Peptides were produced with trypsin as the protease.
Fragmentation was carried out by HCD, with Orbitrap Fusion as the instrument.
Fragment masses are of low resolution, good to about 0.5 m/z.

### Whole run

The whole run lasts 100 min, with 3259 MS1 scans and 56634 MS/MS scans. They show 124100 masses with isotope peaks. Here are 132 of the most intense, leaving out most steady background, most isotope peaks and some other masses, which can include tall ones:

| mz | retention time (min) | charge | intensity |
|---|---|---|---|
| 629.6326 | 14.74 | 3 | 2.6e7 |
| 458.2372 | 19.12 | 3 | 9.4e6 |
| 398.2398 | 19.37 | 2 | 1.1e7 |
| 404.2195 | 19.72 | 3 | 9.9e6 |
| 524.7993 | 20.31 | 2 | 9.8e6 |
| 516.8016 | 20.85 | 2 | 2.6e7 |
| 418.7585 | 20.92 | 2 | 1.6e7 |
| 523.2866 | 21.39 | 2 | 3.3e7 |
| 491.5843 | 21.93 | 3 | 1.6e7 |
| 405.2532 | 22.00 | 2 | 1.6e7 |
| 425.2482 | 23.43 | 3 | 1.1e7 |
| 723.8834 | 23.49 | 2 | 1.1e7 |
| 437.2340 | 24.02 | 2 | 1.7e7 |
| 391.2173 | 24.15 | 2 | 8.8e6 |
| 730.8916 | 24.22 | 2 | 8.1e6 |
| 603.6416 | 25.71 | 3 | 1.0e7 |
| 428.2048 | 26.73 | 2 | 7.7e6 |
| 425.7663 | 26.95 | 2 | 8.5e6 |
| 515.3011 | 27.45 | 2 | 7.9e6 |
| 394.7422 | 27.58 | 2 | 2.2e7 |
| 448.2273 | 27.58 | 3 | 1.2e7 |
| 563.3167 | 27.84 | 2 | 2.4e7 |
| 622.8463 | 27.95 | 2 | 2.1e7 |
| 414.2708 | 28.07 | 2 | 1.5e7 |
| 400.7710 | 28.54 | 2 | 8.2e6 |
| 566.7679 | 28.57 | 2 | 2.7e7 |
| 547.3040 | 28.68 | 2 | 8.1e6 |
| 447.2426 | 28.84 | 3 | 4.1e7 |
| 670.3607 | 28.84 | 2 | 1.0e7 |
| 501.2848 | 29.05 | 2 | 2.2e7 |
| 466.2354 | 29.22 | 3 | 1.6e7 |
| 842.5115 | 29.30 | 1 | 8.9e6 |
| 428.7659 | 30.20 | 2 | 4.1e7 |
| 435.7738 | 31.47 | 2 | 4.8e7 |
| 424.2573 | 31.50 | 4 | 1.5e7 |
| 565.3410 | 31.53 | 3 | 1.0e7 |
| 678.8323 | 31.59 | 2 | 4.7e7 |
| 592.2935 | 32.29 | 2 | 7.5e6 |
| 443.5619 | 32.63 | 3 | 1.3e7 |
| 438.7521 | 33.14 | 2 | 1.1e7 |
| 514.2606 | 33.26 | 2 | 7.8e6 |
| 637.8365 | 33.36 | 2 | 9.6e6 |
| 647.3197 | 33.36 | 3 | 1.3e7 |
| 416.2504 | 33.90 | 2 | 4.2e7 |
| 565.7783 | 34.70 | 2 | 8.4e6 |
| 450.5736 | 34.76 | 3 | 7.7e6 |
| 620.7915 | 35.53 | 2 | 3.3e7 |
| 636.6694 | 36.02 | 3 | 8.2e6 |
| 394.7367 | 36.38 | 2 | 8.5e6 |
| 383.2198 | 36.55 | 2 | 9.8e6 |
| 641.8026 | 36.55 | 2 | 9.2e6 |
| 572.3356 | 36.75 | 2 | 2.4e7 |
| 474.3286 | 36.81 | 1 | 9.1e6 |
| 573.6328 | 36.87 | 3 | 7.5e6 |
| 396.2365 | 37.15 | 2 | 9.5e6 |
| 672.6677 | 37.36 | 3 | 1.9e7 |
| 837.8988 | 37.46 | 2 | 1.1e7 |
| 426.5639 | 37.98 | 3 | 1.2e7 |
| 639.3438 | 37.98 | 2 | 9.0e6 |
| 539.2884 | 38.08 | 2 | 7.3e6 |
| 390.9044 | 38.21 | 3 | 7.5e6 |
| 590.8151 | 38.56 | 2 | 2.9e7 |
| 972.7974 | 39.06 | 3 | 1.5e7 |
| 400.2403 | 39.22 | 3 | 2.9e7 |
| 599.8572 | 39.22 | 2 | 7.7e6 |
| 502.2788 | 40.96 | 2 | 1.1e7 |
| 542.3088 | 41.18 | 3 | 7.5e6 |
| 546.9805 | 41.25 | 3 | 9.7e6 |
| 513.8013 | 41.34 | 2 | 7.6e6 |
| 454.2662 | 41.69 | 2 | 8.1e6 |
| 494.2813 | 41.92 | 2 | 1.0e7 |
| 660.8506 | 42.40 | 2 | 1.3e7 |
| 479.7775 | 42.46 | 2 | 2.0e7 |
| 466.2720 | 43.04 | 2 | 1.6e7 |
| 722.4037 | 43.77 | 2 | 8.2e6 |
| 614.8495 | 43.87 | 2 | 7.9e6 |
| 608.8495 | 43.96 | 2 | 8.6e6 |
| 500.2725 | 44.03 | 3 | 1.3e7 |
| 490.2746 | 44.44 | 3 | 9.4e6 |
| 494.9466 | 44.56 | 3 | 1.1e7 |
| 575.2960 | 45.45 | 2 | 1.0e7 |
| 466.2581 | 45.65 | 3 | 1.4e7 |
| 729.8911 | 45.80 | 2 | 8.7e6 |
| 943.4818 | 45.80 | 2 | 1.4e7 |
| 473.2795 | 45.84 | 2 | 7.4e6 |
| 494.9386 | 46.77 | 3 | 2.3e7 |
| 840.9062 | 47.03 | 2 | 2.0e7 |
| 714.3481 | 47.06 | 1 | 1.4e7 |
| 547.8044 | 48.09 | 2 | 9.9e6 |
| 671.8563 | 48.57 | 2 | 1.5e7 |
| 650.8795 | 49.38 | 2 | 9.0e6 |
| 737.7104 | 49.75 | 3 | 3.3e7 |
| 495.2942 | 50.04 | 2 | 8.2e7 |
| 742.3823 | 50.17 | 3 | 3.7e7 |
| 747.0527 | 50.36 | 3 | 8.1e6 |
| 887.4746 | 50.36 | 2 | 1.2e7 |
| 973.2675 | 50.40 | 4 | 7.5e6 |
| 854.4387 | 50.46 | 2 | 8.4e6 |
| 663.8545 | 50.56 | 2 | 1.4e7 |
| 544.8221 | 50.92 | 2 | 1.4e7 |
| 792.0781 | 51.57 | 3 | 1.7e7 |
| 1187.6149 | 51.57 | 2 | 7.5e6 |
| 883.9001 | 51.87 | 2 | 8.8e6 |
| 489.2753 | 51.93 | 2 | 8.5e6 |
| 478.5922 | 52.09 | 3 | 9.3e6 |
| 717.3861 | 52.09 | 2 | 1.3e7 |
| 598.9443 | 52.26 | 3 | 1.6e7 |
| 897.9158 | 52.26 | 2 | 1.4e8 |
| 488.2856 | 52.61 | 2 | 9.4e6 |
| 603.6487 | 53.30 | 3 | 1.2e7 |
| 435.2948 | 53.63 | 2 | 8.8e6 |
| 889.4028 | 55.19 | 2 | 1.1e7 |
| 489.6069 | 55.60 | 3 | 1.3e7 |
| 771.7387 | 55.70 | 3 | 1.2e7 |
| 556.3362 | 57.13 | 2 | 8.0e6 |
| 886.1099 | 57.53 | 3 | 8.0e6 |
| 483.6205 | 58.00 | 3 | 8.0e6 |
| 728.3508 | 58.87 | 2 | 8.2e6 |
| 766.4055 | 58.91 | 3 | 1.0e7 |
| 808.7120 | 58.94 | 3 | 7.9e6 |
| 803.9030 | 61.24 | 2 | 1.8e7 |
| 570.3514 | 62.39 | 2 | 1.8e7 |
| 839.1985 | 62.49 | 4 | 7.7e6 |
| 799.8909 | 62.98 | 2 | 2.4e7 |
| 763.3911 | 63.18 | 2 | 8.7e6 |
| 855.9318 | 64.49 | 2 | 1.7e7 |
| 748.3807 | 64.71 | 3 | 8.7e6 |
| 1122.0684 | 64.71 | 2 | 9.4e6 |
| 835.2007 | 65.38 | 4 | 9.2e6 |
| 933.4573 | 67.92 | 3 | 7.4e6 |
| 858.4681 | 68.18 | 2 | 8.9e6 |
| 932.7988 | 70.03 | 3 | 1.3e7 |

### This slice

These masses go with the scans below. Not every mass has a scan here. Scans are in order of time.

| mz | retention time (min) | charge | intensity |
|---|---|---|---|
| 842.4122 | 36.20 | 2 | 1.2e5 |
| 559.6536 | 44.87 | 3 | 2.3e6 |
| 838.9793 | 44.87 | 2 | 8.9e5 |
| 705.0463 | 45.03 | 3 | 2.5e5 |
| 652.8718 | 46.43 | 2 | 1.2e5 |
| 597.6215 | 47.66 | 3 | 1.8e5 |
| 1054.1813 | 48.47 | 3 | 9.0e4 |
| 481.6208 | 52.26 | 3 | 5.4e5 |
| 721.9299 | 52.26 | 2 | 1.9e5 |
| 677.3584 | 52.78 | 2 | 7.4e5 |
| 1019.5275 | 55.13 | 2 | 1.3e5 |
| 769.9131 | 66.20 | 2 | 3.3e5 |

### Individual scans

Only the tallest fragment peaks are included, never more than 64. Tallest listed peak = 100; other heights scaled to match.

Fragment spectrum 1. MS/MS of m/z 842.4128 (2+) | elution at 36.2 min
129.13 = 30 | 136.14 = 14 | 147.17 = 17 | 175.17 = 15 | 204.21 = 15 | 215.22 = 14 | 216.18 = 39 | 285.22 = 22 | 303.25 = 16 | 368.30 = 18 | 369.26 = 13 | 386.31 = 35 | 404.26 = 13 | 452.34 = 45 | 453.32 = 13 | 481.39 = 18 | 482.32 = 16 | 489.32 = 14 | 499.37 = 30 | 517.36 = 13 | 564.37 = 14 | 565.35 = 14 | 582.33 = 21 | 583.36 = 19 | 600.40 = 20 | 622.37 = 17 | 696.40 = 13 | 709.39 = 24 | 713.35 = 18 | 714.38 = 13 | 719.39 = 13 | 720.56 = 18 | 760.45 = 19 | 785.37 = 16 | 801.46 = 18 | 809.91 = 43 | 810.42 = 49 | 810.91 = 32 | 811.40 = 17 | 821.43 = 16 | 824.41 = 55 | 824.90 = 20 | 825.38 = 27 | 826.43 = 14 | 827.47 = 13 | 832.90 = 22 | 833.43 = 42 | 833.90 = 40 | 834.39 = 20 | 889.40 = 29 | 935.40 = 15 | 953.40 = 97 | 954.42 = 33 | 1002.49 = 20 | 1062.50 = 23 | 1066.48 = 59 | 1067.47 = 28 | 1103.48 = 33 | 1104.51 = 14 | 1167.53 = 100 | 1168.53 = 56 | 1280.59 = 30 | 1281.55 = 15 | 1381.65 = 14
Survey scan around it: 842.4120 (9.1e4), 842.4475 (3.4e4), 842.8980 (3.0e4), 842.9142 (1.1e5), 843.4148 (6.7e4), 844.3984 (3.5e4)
Peptide call: TNSTLTIEDSGIGM[+15.9949]TK
Posterior probability: 99%
Other candidates: none close
Peak assignments: 147.17 y1 +K | 452.34 y4 +GM[+15.9949]T | 565.35 y5 +I | 622.37 y6 +G | 709.39 y7 +S | 824.41 y8 +D | 953.40 y9 +E | 1066.48 y10 +I | 1167.53 y11 +T | 1280.59 y12 +L | 1381.65 y13 +T | 216.18 b2 +TN | 303.25 b3 +S | 404.26 b4 +T | 517.36 b5 +L | 1062.50 b10 | 129.13 y1-H2O | 935.40 y9-H2O | 285.22 b3-H2O | 499.37 b5-H2O | 600.40 b6-H2O | 713.35 b7-H2O | 489.32 a5 | 833.43 parent-H2O^2+ | 453.32 y4 isotope | 954.42 y9 isotope | 1067.47 y10 isotope | 1168.53 y11 isotope | 1281.55 y12 isotope

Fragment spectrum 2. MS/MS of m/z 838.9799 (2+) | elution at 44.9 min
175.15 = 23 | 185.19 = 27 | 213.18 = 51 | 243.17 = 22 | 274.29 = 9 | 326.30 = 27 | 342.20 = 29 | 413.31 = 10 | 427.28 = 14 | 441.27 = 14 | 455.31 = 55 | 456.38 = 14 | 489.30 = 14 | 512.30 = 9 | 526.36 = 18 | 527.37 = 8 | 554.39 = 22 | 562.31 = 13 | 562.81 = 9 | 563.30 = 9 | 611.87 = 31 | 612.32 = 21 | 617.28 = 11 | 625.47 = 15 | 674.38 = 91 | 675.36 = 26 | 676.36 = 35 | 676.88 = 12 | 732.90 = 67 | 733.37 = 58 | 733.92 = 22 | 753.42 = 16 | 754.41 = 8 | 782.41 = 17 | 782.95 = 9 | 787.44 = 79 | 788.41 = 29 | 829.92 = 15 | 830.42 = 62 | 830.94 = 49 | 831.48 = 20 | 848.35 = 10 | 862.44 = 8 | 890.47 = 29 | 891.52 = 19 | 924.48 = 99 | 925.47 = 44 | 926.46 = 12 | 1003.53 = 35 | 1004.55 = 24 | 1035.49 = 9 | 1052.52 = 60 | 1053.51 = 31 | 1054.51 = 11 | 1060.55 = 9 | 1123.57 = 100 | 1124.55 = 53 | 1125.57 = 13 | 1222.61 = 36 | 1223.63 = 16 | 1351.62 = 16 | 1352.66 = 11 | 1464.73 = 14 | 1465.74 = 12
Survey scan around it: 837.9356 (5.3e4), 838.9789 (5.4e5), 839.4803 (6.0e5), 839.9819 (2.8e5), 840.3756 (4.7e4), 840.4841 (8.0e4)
Peptide call: LVLEVAQHLGQNTVR
Posterior probability: 99%
Other candidates: none close
Peak assignments: 175.15 y1 +R | 274.29 y2 +V | 489.30 y4 +NT | 617.28 y5 +Q | 674.38 y6 +G | 787.44 y7 +L | 924.48 y8 +H | 1052.52 y9 +Q | 1123.57 y10 +A | 562.31 y10^2+ | 1222.61 y11 +V | 611.87 y11^2+ | 1351.62 y12 +E | 676.36 y12^2+ | 1464.73 y13 +L | 732.90 y13^2+ | 782.41 y14^2+ +V | 213.18 b2 +LV | 326.30 b3 +L | 455.31 b4 +E | 554.39 b5 +V | 625.47 b6 +A | 753.42 b7 +Q | 890.47 b8 +H | 1003.53 b9 +L | 1060.55 b10 +G | 1035.49 y9-NH3 | 185.19 a2 | 427.28 a4 | 526.36 a5 | 830.42 parent-H2O^2+ | 830.94 parent-NH3^2+ | 456.38 b4 isotope | 675.36 y6 isotope | 754.41 b7 isotope | 788.41 y7 isotope | 891.52 b8 isotope | 925.47 y8 isotope | 1004.55 b9 isotope | 1053.51 y9 isotope | 1124.55 y10 isotope | 1223.63 y11 isotope | 1352.66 y12 isotope | 1465.74 y13 isotope

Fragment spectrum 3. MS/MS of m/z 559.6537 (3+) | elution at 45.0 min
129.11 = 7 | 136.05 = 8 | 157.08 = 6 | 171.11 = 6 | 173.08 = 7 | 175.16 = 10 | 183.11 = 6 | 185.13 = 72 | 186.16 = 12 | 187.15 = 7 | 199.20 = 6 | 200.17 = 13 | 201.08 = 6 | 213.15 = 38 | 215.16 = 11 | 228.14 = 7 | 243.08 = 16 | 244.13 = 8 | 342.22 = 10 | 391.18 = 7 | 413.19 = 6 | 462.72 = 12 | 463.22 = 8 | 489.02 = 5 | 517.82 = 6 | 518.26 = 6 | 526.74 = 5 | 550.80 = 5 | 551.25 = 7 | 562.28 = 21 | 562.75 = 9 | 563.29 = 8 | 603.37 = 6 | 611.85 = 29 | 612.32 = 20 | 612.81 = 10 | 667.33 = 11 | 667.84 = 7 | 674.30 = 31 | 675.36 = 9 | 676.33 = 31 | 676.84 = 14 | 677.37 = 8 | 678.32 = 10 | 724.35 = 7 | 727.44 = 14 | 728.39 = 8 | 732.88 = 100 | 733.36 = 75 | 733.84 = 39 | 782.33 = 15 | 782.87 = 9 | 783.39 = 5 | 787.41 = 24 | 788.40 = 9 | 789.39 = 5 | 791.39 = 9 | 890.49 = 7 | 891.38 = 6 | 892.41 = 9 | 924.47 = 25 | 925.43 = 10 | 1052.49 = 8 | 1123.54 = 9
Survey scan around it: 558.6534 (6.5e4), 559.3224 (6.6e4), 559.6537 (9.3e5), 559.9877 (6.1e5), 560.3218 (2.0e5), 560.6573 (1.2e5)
The same neutral mass as scan 2, in a different charge state and at about the same time. Recurring here: scan 2's y8, y9, y10, y10^2+, y11^2+, y12^2+, y13^2+ and y14^2+.
Peptide call: LVLEVAQHLGQNTVR
Posterior probability: 99%
Other candidates: none close
Peak assignments: 175.16 y1 +R | 674.30 y6 | 787.41 y7 +L | 924.47 y8 +H | 462.72 y8^2+ | 1052.49 y9 +Q | 526.74 y9^2+ | 1123.54 y10 +A | 562.28 y10^2+ | 611.85 y11^2+ +V | 676.33 y12^2+ +E | 732.88 y13^2+ +L | 782.33 y14^2+ +V | 213.15 b2 +LV | 890.49 b8 | 157.08 y1-H2O | 517.82 y9-H2O^2+ | 667.33 y12-H2O^2+ | 185.13 a2 | 675.36 y6 isotope | 788.40 y7 isotope | 925.43 y8 isotope

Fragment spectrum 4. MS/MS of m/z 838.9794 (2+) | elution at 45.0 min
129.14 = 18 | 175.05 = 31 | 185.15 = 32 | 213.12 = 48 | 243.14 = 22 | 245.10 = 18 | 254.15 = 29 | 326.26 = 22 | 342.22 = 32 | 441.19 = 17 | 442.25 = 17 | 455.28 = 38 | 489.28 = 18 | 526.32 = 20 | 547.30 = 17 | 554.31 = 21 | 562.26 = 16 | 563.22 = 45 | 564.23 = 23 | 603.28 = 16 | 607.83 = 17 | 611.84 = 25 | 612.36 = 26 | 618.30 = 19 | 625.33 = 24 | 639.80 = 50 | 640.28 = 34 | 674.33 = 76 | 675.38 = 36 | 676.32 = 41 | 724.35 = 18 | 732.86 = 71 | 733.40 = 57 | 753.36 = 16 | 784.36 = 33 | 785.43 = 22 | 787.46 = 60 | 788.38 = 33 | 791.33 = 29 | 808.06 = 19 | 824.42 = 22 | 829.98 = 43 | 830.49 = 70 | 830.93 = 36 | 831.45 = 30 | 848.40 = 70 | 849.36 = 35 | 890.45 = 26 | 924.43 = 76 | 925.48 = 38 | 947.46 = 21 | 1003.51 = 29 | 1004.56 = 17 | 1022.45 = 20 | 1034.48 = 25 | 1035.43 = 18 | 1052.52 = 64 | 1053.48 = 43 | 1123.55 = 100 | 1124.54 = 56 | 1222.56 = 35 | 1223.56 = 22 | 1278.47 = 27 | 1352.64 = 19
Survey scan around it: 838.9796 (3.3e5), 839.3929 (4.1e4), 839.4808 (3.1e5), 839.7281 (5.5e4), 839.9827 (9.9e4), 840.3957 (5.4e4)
Same precursor as scan 2 and at about the same time. The peaks in common include scan 2's y8, y9, y10, y10^2+, y11, y11^2+, y12^2+ and y13^2+.
Peptide call: LVLEVAQHLGQNTVR
Posterior probability: 99%
Other candidates: none close
Peak assignments: 175.05 y1 +R | 489.28 y4 +NTV | 674.33 y6 +GQ | 787.46 y7 +L | 924.43 y8 +H | 1052.52 y9 +Q | 1123.55 y10 +A | 562.26 y10^2+ | 1222.56 y11 +V | 611.84 y11^2+ | 676.32 y12^2+ +E | 732.86 y13^2+ +L | 213.12 b2 +LV | 326.26 b3 +L | 455.28 b4 +E | 554.31 b5 +V | 625.33 b6 +A | 753.36 b7 +Q | 890.45 b8 +H | 1003.51 b9 +L | 1034.48 y9-H2O | 185.15 a2 | 526.32 a5 | 829.98 parent-H2O^2+ | 675.38 y6 isotope | 788.38 y7 isotope | 925.48 y8 isotope | 1004.56 b9 isotope | 1035.43 y9-H2O isotope | 1053.48 y9 isotope | 1124.54 y10 isotope | 1223.56 y11 isotope

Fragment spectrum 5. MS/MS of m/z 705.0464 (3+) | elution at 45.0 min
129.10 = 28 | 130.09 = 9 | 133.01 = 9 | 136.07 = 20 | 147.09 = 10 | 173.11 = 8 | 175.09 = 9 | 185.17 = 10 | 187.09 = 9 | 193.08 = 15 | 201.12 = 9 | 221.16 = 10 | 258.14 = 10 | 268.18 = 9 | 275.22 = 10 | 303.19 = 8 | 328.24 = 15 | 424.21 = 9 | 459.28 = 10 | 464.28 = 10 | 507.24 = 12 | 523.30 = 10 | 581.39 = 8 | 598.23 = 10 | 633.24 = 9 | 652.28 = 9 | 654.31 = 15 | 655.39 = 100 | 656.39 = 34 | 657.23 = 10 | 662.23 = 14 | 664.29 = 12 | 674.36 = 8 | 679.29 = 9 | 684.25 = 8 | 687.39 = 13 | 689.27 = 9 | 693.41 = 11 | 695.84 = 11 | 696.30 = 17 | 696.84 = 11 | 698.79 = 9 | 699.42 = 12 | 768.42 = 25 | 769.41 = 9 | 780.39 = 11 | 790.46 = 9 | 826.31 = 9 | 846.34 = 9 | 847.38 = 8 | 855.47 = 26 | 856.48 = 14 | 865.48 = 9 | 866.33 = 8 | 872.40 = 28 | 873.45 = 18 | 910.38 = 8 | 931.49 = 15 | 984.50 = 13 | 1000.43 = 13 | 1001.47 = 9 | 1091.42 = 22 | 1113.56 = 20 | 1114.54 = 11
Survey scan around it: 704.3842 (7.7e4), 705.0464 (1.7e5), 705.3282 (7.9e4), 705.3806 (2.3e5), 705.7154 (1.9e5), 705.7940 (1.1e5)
Peptide call: GYEKPSPIQEESLPVALAGK
Posterior probability: 99%
Other candidates: none close
Peak assignments: 147.09 y1 +K | 275.22 y3 +AG | 459.28 y5 +AL | 655.39 y7 +PV | 328.24 y7^2+ | 768.42 y8 +L | 855.47 y9 +S | 984.50 y10 +E | 1113.56 y11 +E | 662.23 b6 | 872.40 b8 +PI | 1000.43 b9 +Q | 187.09 y2-NH3 | 664.29 b12-H2O^2+ | 193.08 a2 | 136.07 Y immonium | 656.39 y7 isotope | 769.41 y8 isotope | 856.48 y9 isotope | 873.45 b8 isotope | 1001.47 b9 isotope | 1114.54 y11 isotope

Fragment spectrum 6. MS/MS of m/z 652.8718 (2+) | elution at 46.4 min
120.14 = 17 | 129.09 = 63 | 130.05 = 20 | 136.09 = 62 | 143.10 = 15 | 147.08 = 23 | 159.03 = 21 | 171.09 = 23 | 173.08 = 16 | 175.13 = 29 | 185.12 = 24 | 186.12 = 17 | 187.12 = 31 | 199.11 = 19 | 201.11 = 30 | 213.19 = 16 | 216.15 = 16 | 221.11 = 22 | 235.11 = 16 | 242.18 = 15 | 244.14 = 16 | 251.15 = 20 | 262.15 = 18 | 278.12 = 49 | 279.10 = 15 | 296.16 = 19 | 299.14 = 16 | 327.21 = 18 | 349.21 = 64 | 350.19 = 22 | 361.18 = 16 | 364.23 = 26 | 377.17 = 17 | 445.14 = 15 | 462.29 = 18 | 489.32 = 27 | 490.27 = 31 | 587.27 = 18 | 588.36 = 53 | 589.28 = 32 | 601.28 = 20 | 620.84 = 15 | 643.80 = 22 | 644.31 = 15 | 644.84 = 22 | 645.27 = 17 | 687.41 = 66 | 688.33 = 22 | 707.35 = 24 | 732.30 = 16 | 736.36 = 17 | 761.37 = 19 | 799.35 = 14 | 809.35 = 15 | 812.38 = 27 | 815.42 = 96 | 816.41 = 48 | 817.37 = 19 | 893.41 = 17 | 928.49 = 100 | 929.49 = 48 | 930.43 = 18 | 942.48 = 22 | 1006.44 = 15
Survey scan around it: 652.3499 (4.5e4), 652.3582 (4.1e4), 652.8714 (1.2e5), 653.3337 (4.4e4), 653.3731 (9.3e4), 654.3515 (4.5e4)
Peptide call: YGGVLQVVQVSR
Posterior probability: 99%
Other candidates: none close
Peak assignments: 175.13 y1 +R | 262.15 y2 +S | 361.18 y3 +V | 489.32 y4 +Q | 588.36 y5 +V | 687.41 y6 +V | 815.42 y7 +Q | 928.49 y8 +L | 221.11 b2 +YG | 278.12 b3 +G | 377.17 b4 +V | 490.27 b5 +L | 244.14 y2-H2O | 601.28 b6-NH3 | 799.35 b8-NH3 | 349.21 a4 | 462.29 a5 | 643.80 parent-H2O^2+ | 688.33 y6 isotope | 929.49 y8 isotope

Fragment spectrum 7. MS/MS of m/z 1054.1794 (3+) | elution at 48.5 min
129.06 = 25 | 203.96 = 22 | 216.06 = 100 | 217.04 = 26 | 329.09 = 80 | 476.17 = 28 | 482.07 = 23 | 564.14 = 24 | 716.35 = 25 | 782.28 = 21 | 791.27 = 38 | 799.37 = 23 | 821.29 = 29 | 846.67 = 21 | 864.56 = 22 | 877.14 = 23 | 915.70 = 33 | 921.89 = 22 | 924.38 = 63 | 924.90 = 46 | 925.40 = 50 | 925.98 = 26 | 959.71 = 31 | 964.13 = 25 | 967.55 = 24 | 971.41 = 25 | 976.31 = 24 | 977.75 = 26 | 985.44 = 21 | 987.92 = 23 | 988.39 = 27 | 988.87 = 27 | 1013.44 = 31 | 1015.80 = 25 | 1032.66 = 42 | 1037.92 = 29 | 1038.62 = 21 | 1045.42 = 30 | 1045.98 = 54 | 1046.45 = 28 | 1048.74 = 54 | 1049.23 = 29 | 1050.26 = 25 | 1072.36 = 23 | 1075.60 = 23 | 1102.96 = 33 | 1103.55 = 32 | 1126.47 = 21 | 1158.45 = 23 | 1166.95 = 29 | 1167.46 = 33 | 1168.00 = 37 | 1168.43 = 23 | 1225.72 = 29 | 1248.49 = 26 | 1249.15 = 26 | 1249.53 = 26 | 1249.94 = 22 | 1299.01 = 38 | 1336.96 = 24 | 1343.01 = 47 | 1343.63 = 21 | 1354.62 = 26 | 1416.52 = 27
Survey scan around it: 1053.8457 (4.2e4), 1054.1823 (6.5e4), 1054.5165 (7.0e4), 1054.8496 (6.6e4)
Peptide call: SQIFSTYQDNQPAVNIQVYEGERPM[+15.9949]TK isolated at M+1
Posterior probability: 70%
Other candidates: SQIFSTYQDNQPAVNIQ[+0.9840]VYEGERPM[+15.9949]TK, probability 15%; SQIFSTYQDNQPAVN[+0.9840]IQVYEGERPM[+15.9949]TK, probability 5%; SQIFSTYQDN[+0.9840]QPAVNIQVYEGERPM[+15.9949]TK, probability 5%
The 1 Da shift has two readings: isotope or deamidation.
Peak assignments for the first candidate: 1126.47 y9 | 1225.72 y10 +V | 791.27 y13^2+ +NIQ | 924.38 y16^2+ +PAV | 988.87 y17^2+ +Q | 1045.98 y18^2+ +N | 1102.96 y19^2+ +D | 1166.95 y20^2+ +Q | 1248.49 y21^2+ +Y | 1299.01 y22^2+ +T | 1343.01 y23^2+ +S | 1416.52 y24^2+ +F | 216.06 b2 +SQ | 329.09 b3 +I | 476.17 b4 +F | 129.06 y1-H2O | 799.37 a7

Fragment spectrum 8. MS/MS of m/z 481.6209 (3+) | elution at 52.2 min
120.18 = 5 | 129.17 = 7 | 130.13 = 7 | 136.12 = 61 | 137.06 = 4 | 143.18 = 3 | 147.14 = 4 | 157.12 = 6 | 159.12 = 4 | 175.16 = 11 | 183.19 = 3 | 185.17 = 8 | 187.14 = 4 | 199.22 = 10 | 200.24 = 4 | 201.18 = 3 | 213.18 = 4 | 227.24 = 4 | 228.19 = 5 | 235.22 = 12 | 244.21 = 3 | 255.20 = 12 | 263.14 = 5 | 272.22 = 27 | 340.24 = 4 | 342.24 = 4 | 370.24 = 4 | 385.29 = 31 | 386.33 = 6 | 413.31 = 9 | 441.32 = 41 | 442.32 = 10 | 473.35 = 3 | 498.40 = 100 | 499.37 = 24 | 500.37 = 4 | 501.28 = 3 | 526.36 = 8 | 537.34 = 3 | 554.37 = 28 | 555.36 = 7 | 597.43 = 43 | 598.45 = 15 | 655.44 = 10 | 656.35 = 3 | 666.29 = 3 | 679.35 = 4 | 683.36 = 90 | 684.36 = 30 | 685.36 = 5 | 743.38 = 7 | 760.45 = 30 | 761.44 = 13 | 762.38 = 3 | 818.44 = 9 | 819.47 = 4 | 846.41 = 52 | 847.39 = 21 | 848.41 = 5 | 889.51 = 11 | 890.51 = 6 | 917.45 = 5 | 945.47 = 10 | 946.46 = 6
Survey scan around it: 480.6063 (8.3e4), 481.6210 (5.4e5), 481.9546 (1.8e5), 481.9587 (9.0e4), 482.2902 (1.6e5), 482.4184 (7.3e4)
Peptide call: RVNALEYVLIPR
Posterior probability: 99%
Other candidates: none close
Peak assignments: 175.16 y1 +R | 272.22 y2 +P | 385.29 y3 +I | 498.40 y4 +L | 597.43 y5 +V | 760.45 y6 +Y | 889.51 y7 +E | 370.24 b3 +RVN | 441.32 b4 +A | 554.37 b5 +L | 683.36 b6 +E | 846.41 b7 +Y | 945.47 b8 +V | 473.35 b8^2+ | 157.12 y1-H2O | 255.20 y2-NH3 | 129.17 a1 | 228.19 a2 | 413.31 a4 | 526.36 a5 | 655.44 a6 | 136.12 Y immonium | 386.33 y3 isotope | 442.32 b4 isotope | 499.37 y4 isotope | 555.36 b5 isotope | 598.45 y5 isotope | 684.36 b6 isotope | 761.44 y6 isotope | 847.39 b7 isotope | 890.51 y7 isotope | 946.46 b8 isotope

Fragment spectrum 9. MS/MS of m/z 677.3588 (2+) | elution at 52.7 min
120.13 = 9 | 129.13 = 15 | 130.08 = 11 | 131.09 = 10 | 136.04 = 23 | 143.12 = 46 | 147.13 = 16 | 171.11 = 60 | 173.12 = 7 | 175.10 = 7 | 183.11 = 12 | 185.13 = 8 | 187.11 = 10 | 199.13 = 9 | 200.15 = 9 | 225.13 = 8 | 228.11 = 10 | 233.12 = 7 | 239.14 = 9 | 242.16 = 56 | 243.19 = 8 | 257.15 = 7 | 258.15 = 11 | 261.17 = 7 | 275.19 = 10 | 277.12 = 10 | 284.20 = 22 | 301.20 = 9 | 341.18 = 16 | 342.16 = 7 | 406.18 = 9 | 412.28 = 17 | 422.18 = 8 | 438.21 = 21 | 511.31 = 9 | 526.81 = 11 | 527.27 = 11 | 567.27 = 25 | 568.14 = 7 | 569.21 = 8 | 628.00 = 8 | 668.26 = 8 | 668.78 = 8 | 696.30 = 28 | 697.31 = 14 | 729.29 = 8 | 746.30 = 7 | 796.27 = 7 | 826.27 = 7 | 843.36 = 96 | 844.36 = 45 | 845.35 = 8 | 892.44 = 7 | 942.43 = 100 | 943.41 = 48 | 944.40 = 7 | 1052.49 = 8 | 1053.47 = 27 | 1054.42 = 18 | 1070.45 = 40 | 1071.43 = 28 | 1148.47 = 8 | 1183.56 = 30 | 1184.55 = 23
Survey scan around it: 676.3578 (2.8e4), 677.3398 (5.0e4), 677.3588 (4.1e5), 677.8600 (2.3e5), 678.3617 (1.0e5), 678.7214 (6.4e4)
Peptide call: AVLQVFEEYQK
Posterior probability: 99%
Other candidates: none close
Peak assignments: 147.13 y1 +K | 275.19 y2 +Q | 438.21 y3 +Y | 567.27 y4 +E | 696.30 y5 +E | 843.36 y6 +F | 422.18 y6^2+ | 942.43 y7 +V | 1070.45 y8 +Q | 1183.56 y9 +L | 171.11 b2 +AV | 284.20 b3 +L | 412.28 b4 +Q | 511.31 b5 +V | 129.13 y1-H2O | 257.15 y2-H2O | 258.15 y2-NH3 | 826.27 y6-NH3 | 1052.49 y8-H2O | 1053.47 y8-NH3 | 143.12 a2 | 668.26 parent-H2O^2+ | 120.13 F immonium | 136.04 Y immonium | 568.14 y4 isotope | 697.31 y5 isotope | 844.36 y6 isotope | 943.41 y7 isotope | 1054.42 y8-NH3 isotope | 1071.43 y8 isotope | 1184.55 y9 isotope

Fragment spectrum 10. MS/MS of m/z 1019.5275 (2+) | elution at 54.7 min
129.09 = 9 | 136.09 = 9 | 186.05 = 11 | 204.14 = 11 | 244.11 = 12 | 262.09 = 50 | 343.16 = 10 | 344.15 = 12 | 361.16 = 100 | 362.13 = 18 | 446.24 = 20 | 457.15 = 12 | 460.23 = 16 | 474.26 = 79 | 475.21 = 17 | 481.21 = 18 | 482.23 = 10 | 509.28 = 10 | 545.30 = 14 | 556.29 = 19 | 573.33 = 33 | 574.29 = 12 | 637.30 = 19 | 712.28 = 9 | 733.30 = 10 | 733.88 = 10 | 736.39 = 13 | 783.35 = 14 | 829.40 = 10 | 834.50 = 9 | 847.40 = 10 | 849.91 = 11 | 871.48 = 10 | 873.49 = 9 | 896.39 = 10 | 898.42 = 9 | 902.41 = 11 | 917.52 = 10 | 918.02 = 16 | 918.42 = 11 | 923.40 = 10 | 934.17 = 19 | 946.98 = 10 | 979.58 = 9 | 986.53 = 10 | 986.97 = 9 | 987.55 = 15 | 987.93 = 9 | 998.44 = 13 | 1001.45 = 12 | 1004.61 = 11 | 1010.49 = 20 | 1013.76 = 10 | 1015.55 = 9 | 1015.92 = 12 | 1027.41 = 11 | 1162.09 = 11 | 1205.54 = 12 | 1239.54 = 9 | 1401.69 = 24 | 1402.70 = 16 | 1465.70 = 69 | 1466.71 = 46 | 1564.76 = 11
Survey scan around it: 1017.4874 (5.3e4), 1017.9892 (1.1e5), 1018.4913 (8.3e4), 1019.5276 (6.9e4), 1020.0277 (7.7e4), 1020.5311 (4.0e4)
Peptide call: NM[+15.9949]VIVPEM[+15.9949]IGSVVGVYNGK
Posterior probability: 99%
Other candidates: none close
Peak assignments: 204.14 y2 +GK | 481.21 y4 +YN | 637.30 y6 +GV | 736.39 y7 +V | 979.58 y10 +GSV | 1239.54 y12 +M[+15.9949]I | 1465.70 y14 +PE | 733.30 y14^2+ | 1564.76 y15 +V | 262.09 b2 +NM[+15.9949] | 361.16 b3 +V | 474.26 b4 +I | 573.33 b5 +V | 1401.69 b13 | 129.09 y1-H2O | 186.05 y2-H2O | 244.11 b2-H2O | 343.16 b3-H2O | 344.15 b3-NH3 | 457.15 b4-NH3 | 556.29 b5-NH3 | 446.24 a4 | 545.30 a5 | 918.42 a8 | 1010.49 parent-H2O^2+ | 136.09 Y immonium | 362.13 b3 isotope | 475.21 b4 isotope | 574.29 b5 isotope | 1402.70 b13 isotope | 1466.71 y14 isotope

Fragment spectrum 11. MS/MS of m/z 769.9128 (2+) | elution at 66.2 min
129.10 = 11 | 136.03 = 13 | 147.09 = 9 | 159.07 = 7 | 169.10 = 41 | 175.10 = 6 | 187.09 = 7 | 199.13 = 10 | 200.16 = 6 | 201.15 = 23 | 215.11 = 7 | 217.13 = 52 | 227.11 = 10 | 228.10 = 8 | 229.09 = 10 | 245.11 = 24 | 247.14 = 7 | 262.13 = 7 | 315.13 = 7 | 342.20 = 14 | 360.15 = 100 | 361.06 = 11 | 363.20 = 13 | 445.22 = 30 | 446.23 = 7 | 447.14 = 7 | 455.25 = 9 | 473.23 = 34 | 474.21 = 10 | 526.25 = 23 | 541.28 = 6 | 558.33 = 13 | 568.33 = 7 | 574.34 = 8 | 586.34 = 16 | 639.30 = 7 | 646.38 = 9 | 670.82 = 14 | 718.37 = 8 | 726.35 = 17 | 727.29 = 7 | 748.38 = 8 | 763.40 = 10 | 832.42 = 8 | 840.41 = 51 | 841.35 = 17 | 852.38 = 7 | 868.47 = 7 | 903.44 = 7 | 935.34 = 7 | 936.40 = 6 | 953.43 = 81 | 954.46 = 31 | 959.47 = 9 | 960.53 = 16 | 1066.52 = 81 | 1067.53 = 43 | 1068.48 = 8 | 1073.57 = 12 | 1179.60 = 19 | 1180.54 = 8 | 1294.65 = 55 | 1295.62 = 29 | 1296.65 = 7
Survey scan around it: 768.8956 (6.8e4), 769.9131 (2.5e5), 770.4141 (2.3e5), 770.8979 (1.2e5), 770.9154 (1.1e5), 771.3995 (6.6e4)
Peptide call: LMDIIINSLYTDK
Posterior probability: 99%
Other candidates: none close
Peak assignments: 147.09 y1 +K | 262.13 y2 +D | 363.20 y3 +T | 526.25 y4 +Y | 639.30 y5 +L | 726.35 y6 +S | 840.41 y7 +N | 953.43 y8 +I | 1066.52 y9 +I | 1179.60 y10 +I | 1294.65 y11 +D | 245.11 b2 +LM | 360.15 b3 +D | 473.23 b4 +I | 586.34 b5 +I | 129.10 y1-H2O | 935.34 y8-H2O | 227.11 b2-H2O | 342.20 b3-H2O | 455.25 b4-H2O | 568.33 b5-H2O | 217.13 a2 | 445.22 a4 | 558.33 a5 | 136.03 Y immonium | 361.06 b3 isotope | 474.21 b4 isotope | 727.29 y6 isotope | 841.35 y7 isotope | 954.46 y8 isotope | 1067.53 y9 isotope | 1180.54 y10 isotope | 1295.62 y11 isotope

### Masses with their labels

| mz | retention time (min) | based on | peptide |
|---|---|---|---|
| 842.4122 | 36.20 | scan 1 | TNSTLTIEDSGIGM[+15.9949]TK |
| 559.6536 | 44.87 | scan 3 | LVLEVAQHLGQNTVR |
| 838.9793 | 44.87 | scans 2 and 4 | LVLEVAQHLGQNTVR |
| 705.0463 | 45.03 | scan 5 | GYEKPSPIQEESLPVALAGK |
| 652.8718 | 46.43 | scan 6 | YGGVLQVVQVSR |
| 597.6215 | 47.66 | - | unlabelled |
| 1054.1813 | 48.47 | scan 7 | SQIFSTYQDNQPAVNIQVYEGERPM[+15.9949]TK isolated at M+1 (uncertain) |
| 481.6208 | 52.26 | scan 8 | RVNALEYVLIPR |
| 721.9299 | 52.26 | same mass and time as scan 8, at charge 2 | RVNALEYVLIPR |
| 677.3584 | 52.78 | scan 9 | AVLQVFEEYQK |
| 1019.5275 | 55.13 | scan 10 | NM[+15.9949]VIVPEM[+15.9949]IGSVVGVYNGK |
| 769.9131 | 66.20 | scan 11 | LMDIIINSLYTDK |